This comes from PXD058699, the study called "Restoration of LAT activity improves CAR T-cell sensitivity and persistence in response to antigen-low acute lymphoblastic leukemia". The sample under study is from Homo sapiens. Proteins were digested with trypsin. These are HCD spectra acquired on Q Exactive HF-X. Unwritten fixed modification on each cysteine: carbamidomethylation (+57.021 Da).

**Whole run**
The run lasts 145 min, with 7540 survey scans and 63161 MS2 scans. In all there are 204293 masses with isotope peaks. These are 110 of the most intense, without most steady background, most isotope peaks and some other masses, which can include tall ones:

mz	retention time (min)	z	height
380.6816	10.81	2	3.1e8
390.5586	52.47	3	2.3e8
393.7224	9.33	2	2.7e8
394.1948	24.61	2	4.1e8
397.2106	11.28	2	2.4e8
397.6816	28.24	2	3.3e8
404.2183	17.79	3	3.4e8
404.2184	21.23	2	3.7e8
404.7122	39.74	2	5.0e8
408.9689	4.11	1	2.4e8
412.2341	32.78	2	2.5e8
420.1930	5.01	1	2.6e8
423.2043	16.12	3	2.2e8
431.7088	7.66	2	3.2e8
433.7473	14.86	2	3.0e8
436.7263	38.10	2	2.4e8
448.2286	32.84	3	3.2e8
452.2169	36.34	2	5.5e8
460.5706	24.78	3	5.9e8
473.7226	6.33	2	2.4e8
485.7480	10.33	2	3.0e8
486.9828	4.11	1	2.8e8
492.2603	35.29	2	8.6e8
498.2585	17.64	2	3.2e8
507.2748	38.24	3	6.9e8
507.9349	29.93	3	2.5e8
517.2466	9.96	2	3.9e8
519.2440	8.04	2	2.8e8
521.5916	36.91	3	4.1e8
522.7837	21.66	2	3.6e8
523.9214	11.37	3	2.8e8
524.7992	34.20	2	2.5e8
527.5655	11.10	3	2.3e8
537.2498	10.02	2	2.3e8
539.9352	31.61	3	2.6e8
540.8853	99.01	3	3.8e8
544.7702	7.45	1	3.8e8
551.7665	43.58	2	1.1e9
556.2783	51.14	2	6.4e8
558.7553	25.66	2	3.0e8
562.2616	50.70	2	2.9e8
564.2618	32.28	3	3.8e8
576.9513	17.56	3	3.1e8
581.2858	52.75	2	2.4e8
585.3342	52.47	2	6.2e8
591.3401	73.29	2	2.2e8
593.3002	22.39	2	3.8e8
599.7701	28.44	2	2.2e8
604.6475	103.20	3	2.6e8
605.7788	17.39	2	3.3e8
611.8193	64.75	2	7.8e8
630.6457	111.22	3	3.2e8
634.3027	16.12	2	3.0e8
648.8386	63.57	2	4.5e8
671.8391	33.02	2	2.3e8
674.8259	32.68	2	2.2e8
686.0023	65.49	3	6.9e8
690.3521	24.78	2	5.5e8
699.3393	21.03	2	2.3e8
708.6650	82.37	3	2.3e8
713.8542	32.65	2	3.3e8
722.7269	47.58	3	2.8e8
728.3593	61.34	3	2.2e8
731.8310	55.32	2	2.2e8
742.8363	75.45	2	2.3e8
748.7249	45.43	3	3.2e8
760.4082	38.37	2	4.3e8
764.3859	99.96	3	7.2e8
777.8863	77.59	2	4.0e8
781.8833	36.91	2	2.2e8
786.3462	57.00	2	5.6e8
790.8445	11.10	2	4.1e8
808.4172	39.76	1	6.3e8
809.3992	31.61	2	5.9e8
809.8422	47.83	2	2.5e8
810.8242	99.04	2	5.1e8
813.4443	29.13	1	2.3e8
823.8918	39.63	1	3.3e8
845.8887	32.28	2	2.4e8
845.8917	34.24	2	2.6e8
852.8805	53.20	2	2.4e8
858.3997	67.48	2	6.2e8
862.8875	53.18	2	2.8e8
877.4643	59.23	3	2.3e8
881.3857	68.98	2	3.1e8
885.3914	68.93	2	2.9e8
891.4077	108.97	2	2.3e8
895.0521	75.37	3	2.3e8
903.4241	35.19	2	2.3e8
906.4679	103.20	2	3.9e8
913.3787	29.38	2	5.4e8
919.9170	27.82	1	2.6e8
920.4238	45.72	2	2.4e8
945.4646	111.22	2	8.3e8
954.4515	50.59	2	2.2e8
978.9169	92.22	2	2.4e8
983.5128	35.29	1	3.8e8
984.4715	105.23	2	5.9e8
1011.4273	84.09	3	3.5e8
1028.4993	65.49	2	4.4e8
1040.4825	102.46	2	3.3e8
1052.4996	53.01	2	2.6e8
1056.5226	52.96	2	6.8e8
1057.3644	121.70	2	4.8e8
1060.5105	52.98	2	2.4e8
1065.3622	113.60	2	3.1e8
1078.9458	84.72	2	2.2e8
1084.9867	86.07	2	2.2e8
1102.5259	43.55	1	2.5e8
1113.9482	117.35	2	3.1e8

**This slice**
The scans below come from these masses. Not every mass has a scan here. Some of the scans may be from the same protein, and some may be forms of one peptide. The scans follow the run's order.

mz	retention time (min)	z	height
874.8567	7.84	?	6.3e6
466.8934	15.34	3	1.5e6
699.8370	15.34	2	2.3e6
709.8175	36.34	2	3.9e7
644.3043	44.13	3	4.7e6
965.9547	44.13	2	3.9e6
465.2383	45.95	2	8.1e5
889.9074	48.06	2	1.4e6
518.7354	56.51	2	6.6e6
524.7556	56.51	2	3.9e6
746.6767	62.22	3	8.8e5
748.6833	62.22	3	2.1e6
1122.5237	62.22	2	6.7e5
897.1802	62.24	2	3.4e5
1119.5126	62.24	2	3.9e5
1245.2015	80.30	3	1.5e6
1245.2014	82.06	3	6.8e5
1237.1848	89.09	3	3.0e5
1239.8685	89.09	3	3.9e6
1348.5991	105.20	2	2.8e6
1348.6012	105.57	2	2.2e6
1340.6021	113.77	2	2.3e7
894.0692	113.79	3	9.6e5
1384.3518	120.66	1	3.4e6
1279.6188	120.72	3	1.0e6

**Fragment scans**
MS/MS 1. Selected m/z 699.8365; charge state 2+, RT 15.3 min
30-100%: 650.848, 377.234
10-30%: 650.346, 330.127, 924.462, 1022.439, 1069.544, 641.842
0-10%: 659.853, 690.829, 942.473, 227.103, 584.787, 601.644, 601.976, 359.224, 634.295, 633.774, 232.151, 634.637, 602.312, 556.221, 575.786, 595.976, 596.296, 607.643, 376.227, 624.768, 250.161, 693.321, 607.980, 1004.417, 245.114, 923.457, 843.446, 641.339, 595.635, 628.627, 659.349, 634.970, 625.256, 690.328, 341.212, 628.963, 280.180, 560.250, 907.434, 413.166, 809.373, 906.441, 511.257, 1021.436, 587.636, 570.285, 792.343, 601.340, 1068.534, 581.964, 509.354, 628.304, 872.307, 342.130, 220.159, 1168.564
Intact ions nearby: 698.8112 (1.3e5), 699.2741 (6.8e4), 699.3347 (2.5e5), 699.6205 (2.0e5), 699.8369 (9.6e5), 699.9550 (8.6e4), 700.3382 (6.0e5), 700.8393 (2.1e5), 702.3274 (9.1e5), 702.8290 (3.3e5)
Explained peaks: 280.180: y2 +EK(+4.03), 377.234: y3 +P, 509.354: y4 +K(+4.03), 843.446: y7 +SCS, 1069.544: y9 +PE, 330.127: b2 +R(+6.02)S(+79.97), 556.221: b4 +PE, 1022.439: b8, 560.250: b9^2 +P, 624.768: b10^2 +E, 359.224: y3-H2O, 232.151: b2-H3PO4, 792.343: b7-H3PO4, 872.307: b7-H2O, 924.462: b8-H3PO4, 511.257: b9-H3PO4^2, 575.786: b10-H3PO4^2, 650.848: parent-H3PO4^2, 690.829: parent-H2O^2, 220.159: SK(+4.03) internal, 227.103: PE internal, 693.321: PESCSK(+4.03) internal
Putative peptide: R(+6.02)S(+79.97)PESCSK(+4.03)PEK(+4.03)
ID confidence: high
Alternative assignments: none

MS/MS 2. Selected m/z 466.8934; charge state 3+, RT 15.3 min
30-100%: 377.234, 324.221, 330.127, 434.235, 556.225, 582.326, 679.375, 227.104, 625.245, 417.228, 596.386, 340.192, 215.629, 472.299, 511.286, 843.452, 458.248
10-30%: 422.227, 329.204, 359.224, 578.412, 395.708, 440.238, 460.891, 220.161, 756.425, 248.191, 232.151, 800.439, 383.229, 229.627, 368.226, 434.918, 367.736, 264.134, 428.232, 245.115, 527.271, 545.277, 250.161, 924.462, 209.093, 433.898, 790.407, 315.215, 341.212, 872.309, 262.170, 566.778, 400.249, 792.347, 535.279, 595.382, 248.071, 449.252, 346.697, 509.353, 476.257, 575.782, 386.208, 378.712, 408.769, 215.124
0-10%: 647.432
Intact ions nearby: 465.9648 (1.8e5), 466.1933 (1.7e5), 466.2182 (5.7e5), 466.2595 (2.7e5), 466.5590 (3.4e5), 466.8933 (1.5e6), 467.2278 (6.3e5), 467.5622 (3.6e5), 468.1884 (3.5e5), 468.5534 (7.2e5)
Same neutral mass as scan 1, at another charge and at about the same time. The peaks in common include scan 1's b2, b4, y3, y4 and y7.
Explained peaks: 377.234: y3 +PEK(+4.03), 509.353: y4 +K(+4.03), 596.386: y5 +S, 756.425: y6 +C, 378.712: y6^2, 843.452: y7 +S, 422.227: y7^2, 535.279: y9^2 +PE, 330.127: b2 +R(+6.02)S(+79.97), 556.225: b4 +PE, 262.170: y2-H2O, 359.224: y3-H2O, 232.151: b2-H3PO4, 329.204: b3-H3PO4, 458.248: b4-H3PO4, 229.627: b4-H3PO4^2, 545.277: b5-H3PO4, 625.245: b5-H2O, 792.347: b7-H3PO4, 872.309: b7-H2O, 924.462: b8-H3PO4, 575.782: b10-H3PO4^2, 434.235: parent-H3PO4^3, 460.891: parent-H2O^3, 209.093: PE-H2O internal, 220.161: SK(+4.03) internal, 227.104: PE internal, 248.071: SC internal
Putative peptide: R(+6.02)S(+79.97)PESCSK(+4.03)PEK(+4.03)
ID confidence: high
Alternative assignments: none

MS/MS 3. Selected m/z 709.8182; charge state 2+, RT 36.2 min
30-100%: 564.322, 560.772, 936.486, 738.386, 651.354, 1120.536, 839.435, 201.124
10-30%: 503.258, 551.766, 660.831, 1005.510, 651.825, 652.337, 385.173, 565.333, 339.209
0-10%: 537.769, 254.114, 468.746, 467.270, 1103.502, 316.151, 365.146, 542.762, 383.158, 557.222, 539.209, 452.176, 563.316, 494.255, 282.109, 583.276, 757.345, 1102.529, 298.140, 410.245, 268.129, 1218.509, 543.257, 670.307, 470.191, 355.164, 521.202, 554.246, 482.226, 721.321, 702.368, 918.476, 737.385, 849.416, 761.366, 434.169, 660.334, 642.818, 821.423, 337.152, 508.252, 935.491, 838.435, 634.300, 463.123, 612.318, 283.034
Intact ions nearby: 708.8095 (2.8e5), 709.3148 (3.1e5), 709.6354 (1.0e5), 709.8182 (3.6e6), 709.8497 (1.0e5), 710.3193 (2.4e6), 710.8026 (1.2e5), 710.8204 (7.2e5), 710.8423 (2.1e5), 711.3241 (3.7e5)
Explained peaks: 339.209: y3 +GTR(+6.02), 410.245: y4 +A, 467.270: y5 +G, 564.322: y6 +P, 651.354: y7 +S, 738.386: y8 +S, 839.435: y9 +T, 936.486: y10 +P, 468.746: y10^2, 1218.509: y12 +DS(+79.97), 201.124: b2 +SL, 316.151: b3 +D, 821.423: y9-H2O, 918.476: y10-H2O, 1005.510: y11-H3PO4, 503.258: y11-H3PO4^2, 1120.536: y12-H3PO4, 560.772: y12-H3PO4^2, 298.140: b3-H2O, 385.173: b4-H3PO4, 482.226: b5-H3PO4, 583.276: b6-H3PO4, 670.307: b7-H3PO4, 757.345: b8-H3PO4, 660.831: parent-H3PO4^2, 283.034: DS(+79.97) internal
Putative peptide: SLDS(+79.97)PTSSPGAGTR(+6.02)
ID confidence: high
Alternative assignments: none

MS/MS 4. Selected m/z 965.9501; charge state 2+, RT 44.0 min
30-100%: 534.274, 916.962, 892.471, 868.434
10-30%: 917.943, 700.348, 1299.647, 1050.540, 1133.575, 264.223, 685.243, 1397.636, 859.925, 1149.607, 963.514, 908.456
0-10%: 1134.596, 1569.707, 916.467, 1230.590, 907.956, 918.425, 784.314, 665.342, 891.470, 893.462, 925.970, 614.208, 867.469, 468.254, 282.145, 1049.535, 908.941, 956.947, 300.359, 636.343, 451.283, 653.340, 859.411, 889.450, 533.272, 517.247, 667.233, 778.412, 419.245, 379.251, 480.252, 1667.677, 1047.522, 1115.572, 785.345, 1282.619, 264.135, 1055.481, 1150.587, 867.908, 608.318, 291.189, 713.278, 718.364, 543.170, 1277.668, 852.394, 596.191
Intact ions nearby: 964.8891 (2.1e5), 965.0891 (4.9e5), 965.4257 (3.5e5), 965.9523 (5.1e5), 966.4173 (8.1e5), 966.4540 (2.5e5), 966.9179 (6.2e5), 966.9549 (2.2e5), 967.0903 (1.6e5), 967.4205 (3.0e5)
Explained peaks: 264.223: y2 +LK(+4.03), 379.251: y3 +D, 608.318: y6 +GGD, 665.342: y7 +G, 892.471: y9 +NL, 1133.575: y12 +PGS, 1397.636: y14 +PS(+79.97), 291.189: b2 +R(+6.02)Q, 419.245: b3 +Q, 534.274: b4 +D, 1667.677: b16, 1115.572: y12-H2O, 1299.647: y14-H3PO4, 517.247: b4-NH3, 700.348: b6-H3PO4, 1282.619: b13-H3PO4, 1569.707: b16-H3PO4, 785.345: b16-H3PO4^2, 916.962: parent-H3PO4^2, 956.947: parent-H2O^2
Putative peptide: R(+6.02)QQDPS(+79.97)PGSNLGGGDDLK(+4.03)
ID confidence: fairly high
Alternative assignments: none

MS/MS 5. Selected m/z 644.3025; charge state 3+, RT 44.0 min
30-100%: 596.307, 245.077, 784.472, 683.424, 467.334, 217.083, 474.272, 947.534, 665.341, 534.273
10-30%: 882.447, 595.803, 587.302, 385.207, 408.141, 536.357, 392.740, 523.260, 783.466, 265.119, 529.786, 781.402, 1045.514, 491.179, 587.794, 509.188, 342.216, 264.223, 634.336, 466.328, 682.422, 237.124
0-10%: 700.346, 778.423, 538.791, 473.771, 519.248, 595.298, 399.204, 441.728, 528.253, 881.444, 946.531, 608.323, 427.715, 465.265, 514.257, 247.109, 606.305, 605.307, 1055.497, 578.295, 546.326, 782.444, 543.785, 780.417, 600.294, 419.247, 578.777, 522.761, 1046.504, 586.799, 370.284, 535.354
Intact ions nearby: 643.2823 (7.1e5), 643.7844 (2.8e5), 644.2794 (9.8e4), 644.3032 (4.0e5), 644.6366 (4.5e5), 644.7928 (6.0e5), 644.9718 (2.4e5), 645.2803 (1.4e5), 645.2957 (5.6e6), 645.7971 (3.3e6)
The same neutral mass as scan 4, in a different charge state and at about the same time. The peaks in common include that scan's b3, b4, y2, y6 and y7.
Explained peaks: 264.223: y2 +LK(+4.03), 608.323: y6, 665.341: y7 +G, 778.423: y8 +L, 419.247: b3 +R(+6.02)QQ, 534.273: b4 +D, 700.346: b6-H3PO4, 399.204: b7-H3PO4^2, 427.715: b8-H3PO4^2, 1055.497: b10-H3PO4, 528.253: b10-H3PO4^2
Putative peptide: R(+6.02)QQDPS(+79.97)PGSNLGGGDDLK(+4.03)
ID confidence: fairly high
Alternative assignments: none

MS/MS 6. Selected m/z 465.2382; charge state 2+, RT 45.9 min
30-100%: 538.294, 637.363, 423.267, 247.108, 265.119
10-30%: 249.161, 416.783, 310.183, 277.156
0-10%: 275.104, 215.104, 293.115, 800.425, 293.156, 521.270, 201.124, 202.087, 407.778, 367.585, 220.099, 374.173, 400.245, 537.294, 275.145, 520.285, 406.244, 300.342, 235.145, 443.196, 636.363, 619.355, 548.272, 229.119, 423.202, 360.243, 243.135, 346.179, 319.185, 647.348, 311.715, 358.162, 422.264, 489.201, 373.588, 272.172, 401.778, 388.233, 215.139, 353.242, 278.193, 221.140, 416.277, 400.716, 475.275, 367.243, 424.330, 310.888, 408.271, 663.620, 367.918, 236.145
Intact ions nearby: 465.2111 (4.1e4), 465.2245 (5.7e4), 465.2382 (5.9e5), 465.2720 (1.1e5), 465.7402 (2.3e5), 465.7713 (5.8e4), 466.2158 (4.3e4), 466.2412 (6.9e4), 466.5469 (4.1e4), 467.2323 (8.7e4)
Explained peaks: 310.183: y2 +ER(+6.02), 423.267: y3 +L, 538.294: y4 +D, 637.363: y5 +V, 319.185: y5^2, 800.425: y6 +Y, 400.716: y6^2, 293.115: b2 +EY, 293.156: y2-NH3, 406.244: y3-NH3, 520.285: y4-H2O, 521.270: y4-NH3, 619.355: y5-H2O, 275.104: b2-H2O, 374.173: b3-H2O, 489.201: b4-H2O, 265.119: a2, 201.124: DL-CO internal, 215.104: VD internal, 215.139: LE-CO internal, 229.119: DL internal, 243.135: LE internal, 358.162: DLE internal
Putative peptide: EYVDLER(+6.02)
ID confidence: high
Alternative assignments: none

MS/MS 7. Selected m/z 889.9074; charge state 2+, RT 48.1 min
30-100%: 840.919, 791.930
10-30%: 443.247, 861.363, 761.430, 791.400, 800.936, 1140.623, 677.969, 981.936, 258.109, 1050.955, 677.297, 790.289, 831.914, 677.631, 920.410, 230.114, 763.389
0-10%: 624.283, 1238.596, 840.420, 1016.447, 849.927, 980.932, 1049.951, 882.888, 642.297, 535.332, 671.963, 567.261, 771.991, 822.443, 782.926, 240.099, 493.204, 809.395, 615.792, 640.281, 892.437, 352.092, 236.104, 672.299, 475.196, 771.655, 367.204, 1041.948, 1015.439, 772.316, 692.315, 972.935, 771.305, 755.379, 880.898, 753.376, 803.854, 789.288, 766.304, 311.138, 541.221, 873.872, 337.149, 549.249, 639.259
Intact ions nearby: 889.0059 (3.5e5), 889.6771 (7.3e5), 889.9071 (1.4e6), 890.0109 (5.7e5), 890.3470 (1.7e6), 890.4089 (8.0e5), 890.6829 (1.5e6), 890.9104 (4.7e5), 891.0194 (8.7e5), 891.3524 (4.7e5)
Explained peaks: 535.332: y5, 761.430: y7 +PE, 1238.596: y12, 541.221: b5, 1140.623: y12-H3PO4, 443.247: b5-H3PO4, 920.410: b10-H3PO4, 840.919: parent-H3PO4^2, 880.898: parent-H2O^2
Putative peptide: GR(+6.02)GPS(+79.97)PAAAS(+79.97)PEGSPLR(+6.02)
ID confidence: low
Alternative assignments: none

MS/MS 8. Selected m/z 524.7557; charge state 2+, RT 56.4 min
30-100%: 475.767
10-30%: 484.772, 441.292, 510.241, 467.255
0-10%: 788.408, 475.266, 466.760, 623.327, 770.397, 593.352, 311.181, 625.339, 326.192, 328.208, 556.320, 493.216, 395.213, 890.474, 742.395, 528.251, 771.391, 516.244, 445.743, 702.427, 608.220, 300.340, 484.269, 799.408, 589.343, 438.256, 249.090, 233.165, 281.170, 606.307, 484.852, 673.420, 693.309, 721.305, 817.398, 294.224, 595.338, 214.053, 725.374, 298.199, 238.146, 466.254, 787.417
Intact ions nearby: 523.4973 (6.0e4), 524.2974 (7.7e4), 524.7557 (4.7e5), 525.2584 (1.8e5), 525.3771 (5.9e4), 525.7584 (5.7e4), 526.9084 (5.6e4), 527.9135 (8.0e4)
Explained peaks: 328.208: y2 +FR(+6.02), 441.292: y3 +I, 556.320: y4 +D, 326.192: b2 +R(+6.02)Y, 608.220: b4 +S(+79.97)D, 721.305: b5 +I, 311.181: y2-NH3, 625.339: y5-H3PO4, 788.408: y6-H3PO4, 395.213: b3-H3PO4, 510.241: b4-H3PO4, 623.327: b5-H3PO4, 770.397: b6-H3PO4, 298.199: a2, 693.309: a5, 475.767: parent-H3PO4^2, 516.244: parent-NH3^2
Putative peptide: R(+6.02)YS(+79.97)DIFR(+6.02)
ID confidence: high
Alternative assignments: none

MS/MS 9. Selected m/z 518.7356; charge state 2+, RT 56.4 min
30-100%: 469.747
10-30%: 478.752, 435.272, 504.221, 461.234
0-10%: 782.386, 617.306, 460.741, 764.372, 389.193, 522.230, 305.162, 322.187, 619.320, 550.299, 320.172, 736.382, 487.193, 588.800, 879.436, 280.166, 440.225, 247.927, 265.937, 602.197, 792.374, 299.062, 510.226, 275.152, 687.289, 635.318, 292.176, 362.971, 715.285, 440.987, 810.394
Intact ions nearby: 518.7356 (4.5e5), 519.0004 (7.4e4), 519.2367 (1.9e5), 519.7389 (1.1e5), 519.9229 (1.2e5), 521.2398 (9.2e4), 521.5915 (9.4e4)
Explained peaks: 322.187: y2 +FR, 435.272: y3 +I, 550.299: y4 +D, 320.172: b2 +RY, 602.197: b4 +S(+79.97)D, 715.285: b5 +I, 305.162: y2-NH3, 619.320: y5-H3PO4, 782.386: y6-H3PO4, 389.193: b3-H3PO4, 504.221: b4-H3PO4, 617.306: b5-H3PO4, 764.372: b6-H3PO4, 292.176: a2, 687.289: a5, 469.747: parent-H3PO4^2, 510.226: parent-NH3^2
Putative peptide: RYS(+79.97)DIFR
ID confidence: high
Alternative assignments: none

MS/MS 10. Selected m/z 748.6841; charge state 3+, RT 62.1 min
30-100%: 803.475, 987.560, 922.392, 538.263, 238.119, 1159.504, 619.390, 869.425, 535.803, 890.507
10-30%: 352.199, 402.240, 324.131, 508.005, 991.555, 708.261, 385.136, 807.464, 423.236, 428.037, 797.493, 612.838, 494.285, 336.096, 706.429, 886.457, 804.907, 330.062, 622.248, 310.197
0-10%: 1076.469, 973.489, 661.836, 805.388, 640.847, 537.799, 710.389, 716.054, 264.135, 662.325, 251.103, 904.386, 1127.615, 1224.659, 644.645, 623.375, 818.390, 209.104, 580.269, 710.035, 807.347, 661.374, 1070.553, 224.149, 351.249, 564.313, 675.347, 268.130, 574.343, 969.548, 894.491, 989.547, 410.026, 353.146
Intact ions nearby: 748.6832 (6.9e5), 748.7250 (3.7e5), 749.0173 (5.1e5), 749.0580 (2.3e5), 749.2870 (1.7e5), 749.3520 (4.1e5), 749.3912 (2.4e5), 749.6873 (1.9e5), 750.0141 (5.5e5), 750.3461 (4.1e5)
Explained peaks: 619.390: y5, 310.197: y5^2, 803.475: y7 +PS, 402.240: y7^2, 890.507: y8 +S, 987.560: y9 +P, 494.285: y9^2, 352.199: b3 +TLH, 423.236: b4 +A, 538.263: b5 +D, 922.392: b9, 1076.469: b11 +PG, 969.548: y9-H2O, 535.803: y10-H3PO4^2, 1127.615: y11-H3PO4, 564.313: y11-H3PO4^2, 612.838: y12-H3PO4^2, 804.907: y16-H3PO4^2, 904.386: b9-H2O, 1159.504: b12-H3PO4, 209.104: HA internal, 324.131: HAD internal, 336.096: PGT(+79.97) internal, 385.136: DPGD internal
Putative peptide: TLHADPGDDPGT(+79.97)PSPSPEVIR(+6.02)
ID confidence: high
Alternative assignments: none

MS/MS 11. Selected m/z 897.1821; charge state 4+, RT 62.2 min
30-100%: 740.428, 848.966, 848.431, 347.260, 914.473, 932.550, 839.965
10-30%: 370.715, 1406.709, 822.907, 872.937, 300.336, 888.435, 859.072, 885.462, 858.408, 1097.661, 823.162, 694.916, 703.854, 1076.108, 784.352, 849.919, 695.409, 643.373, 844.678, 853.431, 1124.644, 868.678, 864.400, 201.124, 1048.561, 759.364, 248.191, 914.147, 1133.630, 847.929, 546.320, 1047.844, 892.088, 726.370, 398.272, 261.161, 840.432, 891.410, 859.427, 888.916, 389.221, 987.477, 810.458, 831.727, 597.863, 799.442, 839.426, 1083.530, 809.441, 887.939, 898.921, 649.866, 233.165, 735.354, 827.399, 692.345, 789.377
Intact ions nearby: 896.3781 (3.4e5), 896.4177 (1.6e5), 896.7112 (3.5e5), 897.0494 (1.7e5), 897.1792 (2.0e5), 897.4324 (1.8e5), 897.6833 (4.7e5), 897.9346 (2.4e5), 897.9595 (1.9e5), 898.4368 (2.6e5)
Explained peaks: 546.320: y5, 643.373: y6 +P, 740.428: y7 +P, 370.715: y7^2, 1097.661: y10 +PQK(+4.03), 597.863: y11^2 +P, 694.916: y13^2 +PP, 932.550: y17^2, 1076.108: y20^2 +SSL, 1133.630: y21^2 +D, 914.147: y26^3, 201.124: b2 +LS, 389.221: PPPP internal
Putative peptide: LSFS(+79.97)DSESDNSADSSLPSR(+6.02)EPPPPQK(+4.03)PPPPNSK(+4.03)
ID confidence: very low
Alternative assignments: LSFSDS(+79.97)ESDNSADSSLPSR(+6.02)EPPPPQK(+4.03)PPPPNSK(+4.03) (very low); LSFSDSES(+79.97)DNSADSSLPSR(+6.02)EPPPPQK(+4.03)PPPPNSK(+4.03) (very low); LSFSDSESDNS(+79.97)ADSSLPSR(+6.02)EPPPPQK(+4.03)PPPPNSK(+4.03) (very low)

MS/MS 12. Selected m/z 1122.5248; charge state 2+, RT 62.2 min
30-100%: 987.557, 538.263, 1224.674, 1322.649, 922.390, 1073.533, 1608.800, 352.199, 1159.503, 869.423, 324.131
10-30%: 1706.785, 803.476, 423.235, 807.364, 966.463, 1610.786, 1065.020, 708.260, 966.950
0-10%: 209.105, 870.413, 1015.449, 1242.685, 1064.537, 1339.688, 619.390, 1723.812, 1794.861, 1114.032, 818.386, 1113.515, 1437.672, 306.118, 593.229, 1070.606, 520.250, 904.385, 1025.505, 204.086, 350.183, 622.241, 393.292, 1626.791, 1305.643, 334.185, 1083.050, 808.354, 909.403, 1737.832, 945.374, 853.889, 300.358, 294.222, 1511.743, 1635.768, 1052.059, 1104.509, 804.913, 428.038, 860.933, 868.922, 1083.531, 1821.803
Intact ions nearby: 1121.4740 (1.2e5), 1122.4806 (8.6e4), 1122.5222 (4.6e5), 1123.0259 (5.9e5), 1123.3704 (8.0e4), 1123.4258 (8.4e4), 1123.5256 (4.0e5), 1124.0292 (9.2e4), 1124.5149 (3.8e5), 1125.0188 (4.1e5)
Same neutral mass as scan 10, in a different charge state and at about the same time. Shared peaks include that scan's b3, b4, b5, b9, y5, y7 and y9.
Explained peaks: 294.222: y2 +IR(+6.02), 393.292: y3 +V, 619.390: y5 +PE, 803.476: y7 +PS, 987.557: y9 +PS, 1322.649: y12 +PGT(+79.97), 1437.672: y13 +D, 1706.785: y16 +PGD, 853.889: y16^2, 1821.803: y17 +D, 1015.449: y19^2 +HA, 352.199: b3 +TLH, 423.235: b4 +A, 538.263: b5 +D, 807.364: b8 +PGD, 922.390: b9 +D, 1224.674: y12-H3PO4, 1339.688: y13-H3PO4, 1511.743: y15-H3PO4, 1608.800: y16-H3PO4, 1723.812: y17-H3PO4, 1794.861: y18-H3PO4, 966.463: y19-H3PO4^2, 334.185: b3-H2O, 520.250: b5-H2O, 904.385: b9-H2O, 1159.503: b12-H3PO4, 1073.533: parent-H3PO4^2, 1113.515: parent-H2O^2, 209.105: HA internal, 324.131: HAD internal
Putative peptide: TLHADPGDDPGT(+79.97)PSPSPEVIR(+6.02)
ID confidence: high
Alternative assignments: none

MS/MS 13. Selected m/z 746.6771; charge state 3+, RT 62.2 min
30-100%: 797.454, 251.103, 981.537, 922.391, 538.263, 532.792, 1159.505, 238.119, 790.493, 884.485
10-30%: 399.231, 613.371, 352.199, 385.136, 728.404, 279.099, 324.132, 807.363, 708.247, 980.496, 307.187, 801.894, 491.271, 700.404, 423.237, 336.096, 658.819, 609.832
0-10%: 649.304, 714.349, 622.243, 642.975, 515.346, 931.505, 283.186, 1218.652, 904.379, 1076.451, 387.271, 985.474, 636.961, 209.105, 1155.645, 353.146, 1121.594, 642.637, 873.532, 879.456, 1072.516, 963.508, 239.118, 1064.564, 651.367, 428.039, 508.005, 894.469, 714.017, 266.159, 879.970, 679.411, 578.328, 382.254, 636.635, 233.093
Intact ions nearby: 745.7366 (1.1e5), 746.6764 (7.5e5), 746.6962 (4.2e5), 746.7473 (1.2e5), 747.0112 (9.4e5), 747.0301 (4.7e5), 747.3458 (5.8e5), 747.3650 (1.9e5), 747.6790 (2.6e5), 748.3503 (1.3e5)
Relative to scan 10, this peptide measures about 6.02 Da lighter. The peaks in common include scan 10's b3, b4, b5, b9 and b11. Moved by the same mass, divided by the ion's charge: that scan's y5 to 613.371, y5^2 to 307.187, y7 to 797.454, y7^2 to 399.231, y8 to 884.485.
Explained peaks: 387.271: y3 +VIR, 613.371: y5 +PE, 307.187: y5^2, 700.404: y6 +S, 797.454: y7 +P, 399.231: y7^2, 884.485: y8 +S, 981.537: y9 +P, 491.271: y9^2, 658.819: y12^2 +PGT(+79.97), 352.199: b3 +TLH, 423.237: b4 +A, 538.263: b5 +D, 807.363: b8 +PGD, 922.391: b9 +D, 1076.451: b11 +PG, 1064.564: y10-H3PO4, 532.792: y10-H3PO4^2, 1121.594: y11-H3PO4, 1218.652: y12-H3PO4, 609.832: y12-H3PO4^2, 801.894: y16-H3PO4^2, 904.379: b9-H2O, 1159.505: b12-H3PO4, 714.017: parent-H3PO4^3, 209.105: HA internal, 324.132: HAD internal, 336.096: PGT(+79.97) internal, 385.136: DPGD internal, 714.349: parent-H3PO4^3 13C
Putative peptide: TLHADPGDDPGT(+79.97)PSPSPEVIR
ID confidence: high
Alternative assignments: none

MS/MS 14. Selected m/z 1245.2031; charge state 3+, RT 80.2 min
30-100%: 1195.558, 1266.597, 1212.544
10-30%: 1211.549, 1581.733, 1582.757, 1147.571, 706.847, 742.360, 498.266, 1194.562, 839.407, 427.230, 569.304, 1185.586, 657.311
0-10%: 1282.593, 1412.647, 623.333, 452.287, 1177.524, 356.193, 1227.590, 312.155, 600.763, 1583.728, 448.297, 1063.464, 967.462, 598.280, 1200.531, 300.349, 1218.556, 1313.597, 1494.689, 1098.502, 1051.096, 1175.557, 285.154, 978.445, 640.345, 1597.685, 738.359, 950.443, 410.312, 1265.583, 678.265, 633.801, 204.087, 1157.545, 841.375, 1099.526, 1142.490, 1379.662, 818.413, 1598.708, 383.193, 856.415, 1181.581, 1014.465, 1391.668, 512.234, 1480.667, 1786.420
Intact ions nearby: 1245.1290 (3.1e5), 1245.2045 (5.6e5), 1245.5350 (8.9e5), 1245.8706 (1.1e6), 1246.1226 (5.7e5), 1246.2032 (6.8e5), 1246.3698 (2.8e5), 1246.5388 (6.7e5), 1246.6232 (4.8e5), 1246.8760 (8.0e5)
Explained peaks: 623.333: y5, 738.359: y6 +D, 839.407: y7 +T, 967.462: y8 +Q, 1098.502: y9 +M, 1195.558: y10 +P, 598.280: y10^2, 1266.597: y11 +A, 633.801: y11^2, 1379.662: y12 +I, 1494.689: y13 +D, 1581.733: y14 +S, 1142.490: b10, 950.443: y8-NH3, 1177.524: y10-H2O, 312.155: b3-H2O, 383.193: b4-H2O, 512.234: b5-H2O, 818.413: b8-H3PO4, 1175.557: b11-H3PO4, 1212.544: parent-H3PO4^3
Putative peptide: ESIAESK(+4.03)S(+79.97)PEMSM(+15.99)QEDCISDIAPMQTDEQTNK(+4.03)
ID confidence: low
Alternative assignments: ESIAES(+79.97)K(+4.03)SPEMSM(+15.99)QEDCISDIAPMQTDEQTNK(+4.03) (very low); ESIAESK(+4.03)S(+79.97)PEM(+15.99)SMQEDCISDIAPMQTDEQTNK(+4.03) (very low); ES(+79.97)IAESK(+4.03)SPEMSM(+15.99)QEDCISDIAPMQTDEQTNK(+4.03) (very low)

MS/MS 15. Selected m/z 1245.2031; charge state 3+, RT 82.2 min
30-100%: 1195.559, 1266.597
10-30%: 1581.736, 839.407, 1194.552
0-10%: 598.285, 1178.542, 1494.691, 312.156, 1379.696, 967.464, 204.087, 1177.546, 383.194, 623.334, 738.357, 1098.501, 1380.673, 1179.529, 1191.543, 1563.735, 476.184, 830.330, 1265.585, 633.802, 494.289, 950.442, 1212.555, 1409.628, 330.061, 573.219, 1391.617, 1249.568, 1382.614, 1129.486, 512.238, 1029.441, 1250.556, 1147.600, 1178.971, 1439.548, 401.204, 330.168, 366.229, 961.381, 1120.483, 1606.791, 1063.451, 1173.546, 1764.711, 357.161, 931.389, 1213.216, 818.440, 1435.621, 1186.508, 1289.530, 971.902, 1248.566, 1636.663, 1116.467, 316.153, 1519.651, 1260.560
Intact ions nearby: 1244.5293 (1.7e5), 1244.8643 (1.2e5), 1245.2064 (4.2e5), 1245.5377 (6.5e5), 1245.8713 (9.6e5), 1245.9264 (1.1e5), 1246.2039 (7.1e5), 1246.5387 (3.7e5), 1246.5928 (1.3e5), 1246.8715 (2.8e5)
Explained peaks: 366.229: y3 +TNK(+4.03), 494.289: y4 +Q, 623.334: y5 +E, 738.357: y6 +D, 839.407: y7 +T, 967.464: y8 +Q, 1098.501: y9 +M, 1195.559: y10 +P, 598.285: y10^2, 1266.597: y11 +A, 633.802: y11^2, 1379.696: y12 +I, 1494.691: y13 +D, 1581.736: y14 +S, 1179.529: y20^2, 330.168: b3 +ESI, 401.204: b4 +A, 1289.530: b11, 1764.711: b15, 950.442: y8-NH3, 1177.546: y10-H2O, 1178.542: y10-NH3, 1249.568: y11-NH3, 1563.735: y14-H2O, 312.156: b3-H2O, 383.194: b4-H2O, 512.238: b5-H2O, 1191.543: b11-H3PO4, 1409.628: b13-H3PO4, 1212.555: parent-H3PO4^3, 316.153: ISD internal, 357.161: PMQ internal, 476.184: SMQE internal
Putative peptide: ESIAESK(+4.03)S(+79.97)PEM(+15.99)SMQEDCISDIAPMQTDEQTNK(+4.03)
ID confidence: medium
Alternative assignments: ESIAES(+79.97)K(+4.03)SPEM(+15.99)SMQEDCISDIAPMQTDEQTNK(+4.03) (very low)

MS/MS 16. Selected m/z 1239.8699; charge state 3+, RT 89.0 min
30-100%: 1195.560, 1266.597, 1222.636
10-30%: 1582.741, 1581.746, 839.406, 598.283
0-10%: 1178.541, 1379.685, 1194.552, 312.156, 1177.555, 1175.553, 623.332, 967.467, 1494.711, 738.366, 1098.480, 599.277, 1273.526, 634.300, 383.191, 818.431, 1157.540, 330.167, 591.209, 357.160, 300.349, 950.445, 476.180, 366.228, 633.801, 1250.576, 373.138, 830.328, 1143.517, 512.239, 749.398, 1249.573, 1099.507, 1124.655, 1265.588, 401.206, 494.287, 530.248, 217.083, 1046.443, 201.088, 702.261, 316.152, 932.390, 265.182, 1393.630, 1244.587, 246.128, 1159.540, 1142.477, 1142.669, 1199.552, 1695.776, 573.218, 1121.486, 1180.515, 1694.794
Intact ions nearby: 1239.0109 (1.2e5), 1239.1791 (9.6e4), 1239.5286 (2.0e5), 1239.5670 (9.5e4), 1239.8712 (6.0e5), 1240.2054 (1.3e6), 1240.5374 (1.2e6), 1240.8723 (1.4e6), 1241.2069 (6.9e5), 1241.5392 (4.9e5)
Explained peaks: 265.182: y2 +NK(+4.03), 366.228: y3 +T, 494.287: y4 +Q, 623.332: y5 +E, 738.366: y6 +D, 839.406: y7 +T, 967.467: y8 +Q, 1195.560: y10 +PM, 598.283: y10^2, 1266.597: y11 +A, 633.801: y11^2, 1379.685: y12 +I, 1494.711: y13 +D, 1581.746: y14 +S, 217.083: b2 +ES, 330.167: b3 +I, 401.206: b4 +A, 530.248: b5 +E, 749.398: b7 +SK(+4.03), 1273.526: b11, 950.445: y8-NH3, 1177.555: y10-H2O, 1178.541: y10-NH3, 1249.573: y11-NH3, 312.156: b3-H2O, 383.191: b4-H2O, 512.239: b5-H2O, 599.277: b6-H2O, 818.431: b8-H3PO4, 1175.553: b11-H3PO4, 1393.630: b13-H3PO4, 201.088: AE internal, 316.152: ISD internal, 357.160: PMQ internal, 373.138: QED internal, 476.180: SMQE internal, 634.300: y11^2 13C, 1250.576: y11-NH3 13C, 1582.741: y14 13C
Putative peptide: ESIAESK(+4.03)S(+79.97)PEMSMQEDCISDIAPMQTDEQTNK(+4.03)
ID confidence: fairly high
Alternative assignments: none

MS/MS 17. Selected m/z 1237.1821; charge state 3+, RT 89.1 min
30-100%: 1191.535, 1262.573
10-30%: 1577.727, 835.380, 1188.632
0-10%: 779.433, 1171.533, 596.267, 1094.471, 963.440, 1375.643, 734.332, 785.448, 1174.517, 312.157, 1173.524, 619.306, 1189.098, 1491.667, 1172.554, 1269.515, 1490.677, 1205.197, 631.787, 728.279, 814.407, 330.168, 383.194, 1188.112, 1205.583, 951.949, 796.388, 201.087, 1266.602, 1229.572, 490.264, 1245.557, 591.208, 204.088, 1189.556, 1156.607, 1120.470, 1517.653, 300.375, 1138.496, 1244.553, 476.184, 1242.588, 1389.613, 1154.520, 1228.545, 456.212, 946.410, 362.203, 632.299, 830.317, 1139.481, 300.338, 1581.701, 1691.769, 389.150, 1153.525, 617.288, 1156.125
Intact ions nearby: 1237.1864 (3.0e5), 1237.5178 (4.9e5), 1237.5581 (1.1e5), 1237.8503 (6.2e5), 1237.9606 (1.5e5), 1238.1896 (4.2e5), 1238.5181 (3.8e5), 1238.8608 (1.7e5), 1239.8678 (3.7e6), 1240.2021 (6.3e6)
Explained peaks: 362.203: y3 +TNK, 490.264: y4 +Q, 619.306: y5 +E, 734.332: y6 +D, 835.380: y7 +T, 963.440: y8 +Q, 1094.471: y9 +M, 1191.535: y10 +P, 596.267: y10^2, 1262.573: y11 +A, 631.787: y11^2, 1375.643: y12 +I, 1490.677: y13 +D, 1577.727: y14 +S, 330.168: b3 +ESI, 617.288: b6 +AES, 1269.515: b11, 946.410: y8-NH3, 1173.524: y10-H2O, 1174.517: y10-NH3, 1244.553: y11-H2O, 1245.557: y11-NH3, 312.157: b3-H2O, 383.194: b4-H2O, 814.407: b8-H3PO4, 1120.470: b10-H2O, 1171.533: b11-H3PO4, 1389.613: b13-H3PO4, 1517.653: b14-H3PO4, 201.087: AE internal, 389.150: MQE internal, 476.184: SMQE internal, 1491.667: y13 13C
Putative peptide: ESIAESKS(+79.97)PEMSMQEDCISDIAPMQTDEQTNK
ID confidence: fairly high
Alternative assignments: ESIAES(+79.97)KSPEMSMQEDCISDIAPMQTDEQTNK (very low)

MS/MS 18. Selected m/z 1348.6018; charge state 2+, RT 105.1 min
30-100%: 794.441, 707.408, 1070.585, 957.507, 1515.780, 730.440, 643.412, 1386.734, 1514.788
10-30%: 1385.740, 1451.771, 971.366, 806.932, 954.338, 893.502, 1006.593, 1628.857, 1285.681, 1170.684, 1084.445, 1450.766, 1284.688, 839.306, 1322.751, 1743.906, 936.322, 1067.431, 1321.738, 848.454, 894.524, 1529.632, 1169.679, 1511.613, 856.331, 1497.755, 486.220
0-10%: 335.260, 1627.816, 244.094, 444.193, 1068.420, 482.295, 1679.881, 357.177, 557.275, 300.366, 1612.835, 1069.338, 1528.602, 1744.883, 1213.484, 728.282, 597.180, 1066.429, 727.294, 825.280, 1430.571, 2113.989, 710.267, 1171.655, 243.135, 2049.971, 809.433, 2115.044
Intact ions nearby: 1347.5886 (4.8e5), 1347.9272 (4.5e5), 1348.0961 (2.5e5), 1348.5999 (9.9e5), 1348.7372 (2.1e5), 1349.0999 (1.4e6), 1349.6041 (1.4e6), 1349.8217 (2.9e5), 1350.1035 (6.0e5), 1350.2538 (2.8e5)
Explained peaks: 335.260: y3 +ALK(+4.03), 482.295: y4 +M(+15.99), 707.408: y6 +PQ, 794.441: y7 +S, 957.507: y8 +Y, 1070.585: y9 +L, 1284.688: y11 +DV, 1385.740: y12 +T, 1514.788: y13 +E, 243.135: b2 +LE, 357.177: b3 +N, 486.220: b4 +E, 825.280: b7 +GS(+79.97)D, 1069.338: b9 +ED, 643.412: y6-CH4SO, 730.440: y7-CH4SO, 893.502: y8-CH4SO, 1006.593: y9-CH4SO, 1321.738: y12-CH4SO, 1497.755: y13-NH3, 727.294: b7-H3PO4, 856.331: b8-H3PO4, 971.366: b9-H3PO4, 1084.445: b10-H3PO4, 1213.484: b11-H3PO4, 244.094: EN internal, 444.193: PQM(+15.99)A internal, 557.275: PQM(+15.99)AL internal, 1285.681: y11 13C, 1322.751: y12-CH4SO 13C, 1386.734: y12 13C, 1515.780: y13 13C
Putative peptide: LENEGS(+79.97)DEDIETDVLYSPQM(+15.99)ALK(+4.03)
ID confidence: high
Alternative assignments: none

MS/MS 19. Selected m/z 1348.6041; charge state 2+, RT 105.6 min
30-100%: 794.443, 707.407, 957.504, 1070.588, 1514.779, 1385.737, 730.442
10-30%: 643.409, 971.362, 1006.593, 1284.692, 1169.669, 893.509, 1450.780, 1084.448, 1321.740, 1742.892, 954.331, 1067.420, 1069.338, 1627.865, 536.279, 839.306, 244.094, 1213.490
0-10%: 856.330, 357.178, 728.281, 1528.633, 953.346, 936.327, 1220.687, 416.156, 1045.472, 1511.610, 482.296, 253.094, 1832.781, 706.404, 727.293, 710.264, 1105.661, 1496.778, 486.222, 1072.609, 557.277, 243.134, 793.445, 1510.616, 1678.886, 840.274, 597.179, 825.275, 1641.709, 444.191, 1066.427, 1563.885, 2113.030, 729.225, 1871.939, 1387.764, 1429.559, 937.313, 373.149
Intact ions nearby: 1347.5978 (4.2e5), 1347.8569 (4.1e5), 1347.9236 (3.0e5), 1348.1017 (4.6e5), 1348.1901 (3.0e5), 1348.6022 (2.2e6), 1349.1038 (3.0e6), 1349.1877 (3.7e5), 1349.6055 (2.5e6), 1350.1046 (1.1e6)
The same precursor as scan 18 and at about the same time. The peaks in common include scan 18's y4, y6, y7, y8, y9, y11, y12 and y13.
Explained peaks: 482.296: y4, 707.407: y6 +PQ, 794.443: y7 +S, 957.504: y8 +Y, 1070.588: y9 +L, 1169.669: y10 +V, 1284.692: y11 +D, 1385.737: y12 +T, 1514.779: y13 +E, 1627.865: y14 +I, 1742.892: y15 +D, 1871.939: y16 +E, 243.134: b2 +LE, 357.178: b3 +N, 486.222: b4 +E, 825.275: b7 +GS(+79.97)D, 1069.338: b9 +ED, 643.409: y6-CH4SO, 730.442: y7-CH4SO, 893.509: y8-CH4SO, 1006.593: y9-CH4SO, 1105.661: y10-CH4SO, 1220.687: y11-CH4SO, 1321.740: y12-CH4SO, 1450.780: y13-CH4SO, 1496.778: y13-H2O, 1678.886: y15-CH4SO, 2113.030: y19-H3PO4, 727.293: b7-H3PO4, 856.330: b8-H3PO4, 971.362: b9-H3PO4, 1084.448: b10-H3PO4, 1213.490: b11-H3PO4, 1429.559: b13-H3PO4, 1528.633: b14-H3PO4, 1641.709: b15-H3PO4, 244.094: EN internal, 444.191: PQM(+15.99)A internal, 557.277: PQM(+15.99)AL internal
Putative peptide: LENEGS(+79.97)DEDIETDVLYSPQM(+15.99)ALK(+4.03)
ID confidence: high
Alternative assignments: none

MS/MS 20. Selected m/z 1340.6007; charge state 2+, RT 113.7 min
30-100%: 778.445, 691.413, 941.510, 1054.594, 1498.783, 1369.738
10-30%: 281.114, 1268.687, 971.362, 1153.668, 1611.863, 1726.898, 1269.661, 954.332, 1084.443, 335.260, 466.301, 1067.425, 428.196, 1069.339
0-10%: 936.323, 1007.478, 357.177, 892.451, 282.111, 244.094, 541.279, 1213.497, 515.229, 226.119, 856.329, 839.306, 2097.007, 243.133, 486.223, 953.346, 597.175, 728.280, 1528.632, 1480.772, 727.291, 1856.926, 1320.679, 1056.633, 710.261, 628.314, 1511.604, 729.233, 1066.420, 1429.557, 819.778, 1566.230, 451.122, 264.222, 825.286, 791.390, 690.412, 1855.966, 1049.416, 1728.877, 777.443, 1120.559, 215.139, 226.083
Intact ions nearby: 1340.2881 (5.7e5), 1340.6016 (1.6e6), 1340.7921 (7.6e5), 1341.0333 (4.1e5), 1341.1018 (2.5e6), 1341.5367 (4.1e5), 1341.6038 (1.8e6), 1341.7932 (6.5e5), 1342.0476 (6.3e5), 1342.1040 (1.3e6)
Compared with scan 18, this peptide measures about 16.00 Da lighter. The peaks in common include scan 18's b2, b3, b4, b9 and y3. Shifted by that mass: scan 18's y4 to 466.301, y6 to 691.413, y7 to 778.445, y8 to 941.510, y9 to 1054.594.
Explained peaks: 264.222: y2 +LK(+4.03), 335.260: y3 +A, 466.301: y4 +M, 691.413: y6 +PQ, 778.445: y7 +S, 941.510: y8 +Y, 1054.594: y9 +L, 1153.668: y10 +V, 1268.687: y11 +D, 1369.738: y12 +T, 1498.783: y13 +E, 1611.863: y14 +I, 1726.898: y15 +D, 243.133: b2 +LE, 357.177: b3 +N, 486.223: b4 +E, 1069.339: b9, 1480.772: y13-H2O, 2097.007: y19-H3PO4, 727.291: b7-H3PO4, 856.329: b8-H3PO4, 971.362: b9-H3PO4, 1084.443: b10-H3PO4, 1213.497: b11-H3PO4, 1429.557: b13-H3PO4, 1528.632: b14-H3PO4, 215.139: a2, 226.083: EN-H2O internal, 226.119: PQ internal, 244.094: EN internal, 428.196: PQMA internal, 541.279: PQMAL internal
Putative peptide: LENEGS(+79.97)DEDIETDVLYSPQMALK(+4.03)
ID confidence: high
Alternative assignments: none

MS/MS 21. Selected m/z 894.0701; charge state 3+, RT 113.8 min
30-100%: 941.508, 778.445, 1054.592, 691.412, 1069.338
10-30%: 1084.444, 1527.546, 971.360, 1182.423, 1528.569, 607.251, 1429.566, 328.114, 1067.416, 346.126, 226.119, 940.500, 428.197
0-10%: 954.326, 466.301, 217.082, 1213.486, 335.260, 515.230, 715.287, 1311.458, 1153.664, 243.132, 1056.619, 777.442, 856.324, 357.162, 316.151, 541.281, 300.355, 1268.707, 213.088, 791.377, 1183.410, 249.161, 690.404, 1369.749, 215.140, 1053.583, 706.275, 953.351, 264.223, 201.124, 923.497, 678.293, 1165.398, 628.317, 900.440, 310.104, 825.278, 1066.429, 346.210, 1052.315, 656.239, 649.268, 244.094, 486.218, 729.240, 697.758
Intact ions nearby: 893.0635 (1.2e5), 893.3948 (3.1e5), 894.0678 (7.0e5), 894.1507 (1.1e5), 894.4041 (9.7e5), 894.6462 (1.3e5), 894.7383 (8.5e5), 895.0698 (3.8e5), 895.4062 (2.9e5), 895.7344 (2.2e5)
The same neutral mass as scan 20, at another charge and at about the same time. The peaks in common include scan 20's y3, y4, y6, y7, y8, y9, y10 and y12.
Explained peaks: 264.223: y2 +LK(+4.03), 335.260: y3 +A, 466.301: y4 +M, 691.412: y6 +PQ, 346.210: y6^2, 778.445: y7 +S, 941.508: y8 +Y, 1054.592: y9 +L, 1153.664: y10 +V, 1369.749: y12 +TD, 243.132: b2 +LE, 486.218: b4 +NE, 825.278: b7 +GS(+79.97)D, 1069.338: b9 +ED, 1182.423: b10 +I, 1311.458: b11 +E, 1527.546: b13 +TD, 923.497: y8-H2O, 971.360: b9-H3PO4, 1052.315: b9-NH3, 1084.444: b10-H3PO4, 1165.398: b10-NH3, 1213.486: b11-H3PO4, 1429.566: b13-H3PO4, 215.140: a2, 217.082: TD internal, 226.119: PQ internal, 244.094: EN internal, 316.151: TDV internal, 328.114: ETD-H2O internal, 346.126: ETD internal, 357.162: PQM internal, 428.197: PQMA internal, 541.281: PQMAL internal
Putative peptide: LENEGS(+79.97)DEDIETDVLYSPQMALK(+4.03)
ID confidence: high
Alternative assignments: none

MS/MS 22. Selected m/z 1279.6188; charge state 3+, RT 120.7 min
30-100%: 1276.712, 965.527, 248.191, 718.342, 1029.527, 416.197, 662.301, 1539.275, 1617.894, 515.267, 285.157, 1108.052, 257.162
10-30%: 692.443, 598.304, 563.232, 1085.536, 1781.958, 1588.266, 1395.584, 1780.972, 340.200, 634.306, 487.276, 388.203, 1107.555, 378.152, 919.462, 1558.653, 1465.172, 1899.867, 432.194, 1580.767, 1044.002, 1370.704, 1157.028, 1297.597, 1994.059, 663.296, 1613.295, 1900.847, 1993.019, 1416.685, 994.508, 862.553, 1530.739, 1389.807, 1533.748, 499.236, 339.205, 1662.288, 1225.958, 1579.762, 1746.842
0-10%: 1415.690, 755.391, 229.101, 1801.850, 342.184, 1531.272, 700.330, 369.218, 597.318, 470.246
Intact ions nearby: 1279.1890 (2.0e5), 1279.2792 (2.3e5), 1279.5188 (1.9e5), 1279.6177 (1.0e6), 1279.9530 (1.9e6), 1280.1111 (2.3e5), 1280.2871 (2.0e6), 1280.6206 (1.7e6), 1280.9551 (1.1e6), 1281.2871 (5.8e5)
Explained peaks: 248.191: y2 +PK(+4.03), 597.318: y5 +FSD, 755.391: y7 +SA, 965.527: y9 +PL, 1276.712: y12 +PTI, 1389.807: y13 +L, 1617.894: y15 +PM, 1780.972: y16 +Y, 1993.019: y18 +PD, 1588.266: y29^2, 285.157: b4, 416.197: b5 +M, 515.267: b6 +V, 662.301: b7 +M(+15.99), 1580.767: b16, 1530.739: y28-H2O^2, 1539.275: y29-H3PO4^2, 1579.762: y29-NH3^2, 598.304: b7-CH4SO, 1746.842: b18-H3PO4, 257.162: a4, 388.203: a5, 634.306: a7, 229.101: PM internal, 342.184: PML internal, 378.152: MVM(+15.99) internal
Putative peptide: AGGVMVM(+15.99)PEGADTVSR(+6.02)PS(+79.97)PDYPMLPTIPLSAFSDPK(+4.03)
ID confidence: medium
Alternative assignments: AGGVMVM(+15.99)PEGADTVS(+79.97)R(+6.02)PSPDYPMLPTIPLSAFSDPK(+4.03) (very low); AGGVMVM(+15.99)PEGADT(+79.97)VSR(+6.02)PSPDYPMLPTIPLSAFSDPK(+4.03) (very low)

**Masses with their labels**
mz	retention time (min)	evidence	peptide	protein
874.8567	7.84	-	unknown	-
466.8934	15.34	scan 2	R(+6.02)S(+79.97)PESCSK(+4.03)PEK(+4.03)	MLLT1
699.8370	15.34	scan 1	R(+6.02)S(+79.97)PESCSK(+4.03)PEK(+4.03)	MLLT1
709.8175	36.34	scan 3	SLDS(+79.97)PTSSPGAGTR(+6.02)	GMIP
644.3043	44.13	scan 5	R(+6.02)QQDPS(+79.97)PGSNLGGGDDLK(+4.03)	CBFB
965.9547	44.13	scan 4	R(+6.02)QQDPS(+79.97)PGSNLGGGDDLK(+4.03)	CBFB
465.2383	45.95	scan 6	EYVDLER(+6.02)	CBFB (or a close relative)
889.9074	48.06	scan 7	GR(+6.02)GPS(+79.97)PAAAS(+79.97)PEGSPLR(+6.02) (uncertain)	GMIP, if the peptide is right
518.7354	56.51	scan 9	RYS(+79.97)DIFR	GMIP
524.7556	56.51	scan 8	R(+6.02)YS(+79.97)DIFR(+6.02)	GMIP
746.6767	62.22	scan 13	TLHADPGDDPGT(+79.97)PSPSPEVIR	GMIP
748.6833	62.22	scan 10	TLHADPGDDPGT(+79.97)PSPSPEVIR(+6.02)	GMIP
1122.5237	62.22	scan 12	TLHADPGDDPGT(+79.97)PSPSPEVIR(+6.02)	GMIP
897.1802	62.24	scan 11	LSFS(+79.97)DSESDNSADSSLPSR(+6.02)EPPPPQK(+4.03)PPPPNSK(+4.03) (site uncertain)	MLLT1
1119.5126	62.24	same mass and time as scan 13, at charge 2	TLHADPGDDPGT(+79.97)PSPSPEVIR	GMIP
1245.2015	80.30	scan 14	ESIAESK(+4.03)S(+79.97)PEMSM(+15.99)QEDCISDIAPMQTDEQTNK(+4.03) (site uncertain)	OGA
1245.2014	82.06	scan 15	ESIAESK(+4.03)S(+79.97)PEM(+15.99)SMQEDCISDIAPMQTDEQTNK(+4.03) (site uncertain)	OGA
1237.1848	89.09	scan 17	ESIAESKS(+79.97)PEMSMQEDCISDIAPMQTDEQTNK (site uncertain)	OGA
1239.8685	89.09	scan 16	ESIAESK(+4.03)S(+79.97)PEMSMQEDCISDIAPMQTDEQTNK(+4.03)	OGA
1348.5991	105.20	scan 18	LENEGS(+79.97)DEDIETDVLYSPQM(+15.99)ALK(+4.03)	OGA
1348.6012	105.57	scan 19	LENEGS(+79.97)DEDIETDVLYSPQM(+15.99)ALK(+4.03)	OGA
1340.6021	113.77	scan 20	LENEGS(+79.97)DEDIETDVLYSPQMALK(+4.03)	OGA
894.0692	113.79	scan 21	LENEGS(+79.97)DEDIETDVLYSPQMALK(+4.03)	OGA
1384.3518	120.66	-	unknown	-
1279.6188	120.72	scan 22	AGGVMVM(+15.99)PEGADTVSR(+6.02)PS(+79.97)PDYPMLPTIPLSAFSDPK(+4.03) (site uncertain)	MLLT1

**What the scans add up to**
- Scans 1, 2, 11 and 22: 3 peptides of Protein ENL (MLLT1, Q03111). These scans cover residues 138-173, 437-469 and 474-484 of its 559 residues.
- Scans 3, 8, 9, 10, 12 and 13: 3 peptides of GEM-interacting protein (GMIP, Q9P107). These scans cover residues 17-23, 434-447 and 649-669 of its 970 residues. Scan 7 may belong here too.
- Scans 4, 5 and 6: 2 peptides of Isoform 2 of Core-binding factor subunit beta (CBFB, Q13951-2). These scans cover residues 84-90 and 168-185 of its 187 residues. 1 of the peptides could also come from a close relative.
- Scans 14, 15, 16, 17, 18, 19, 20 and 21: 2 peptides of Protein O-GlcNAcase (OGA, O60502). These scans cover residues 359-381 and 504-535 of its 916 residues.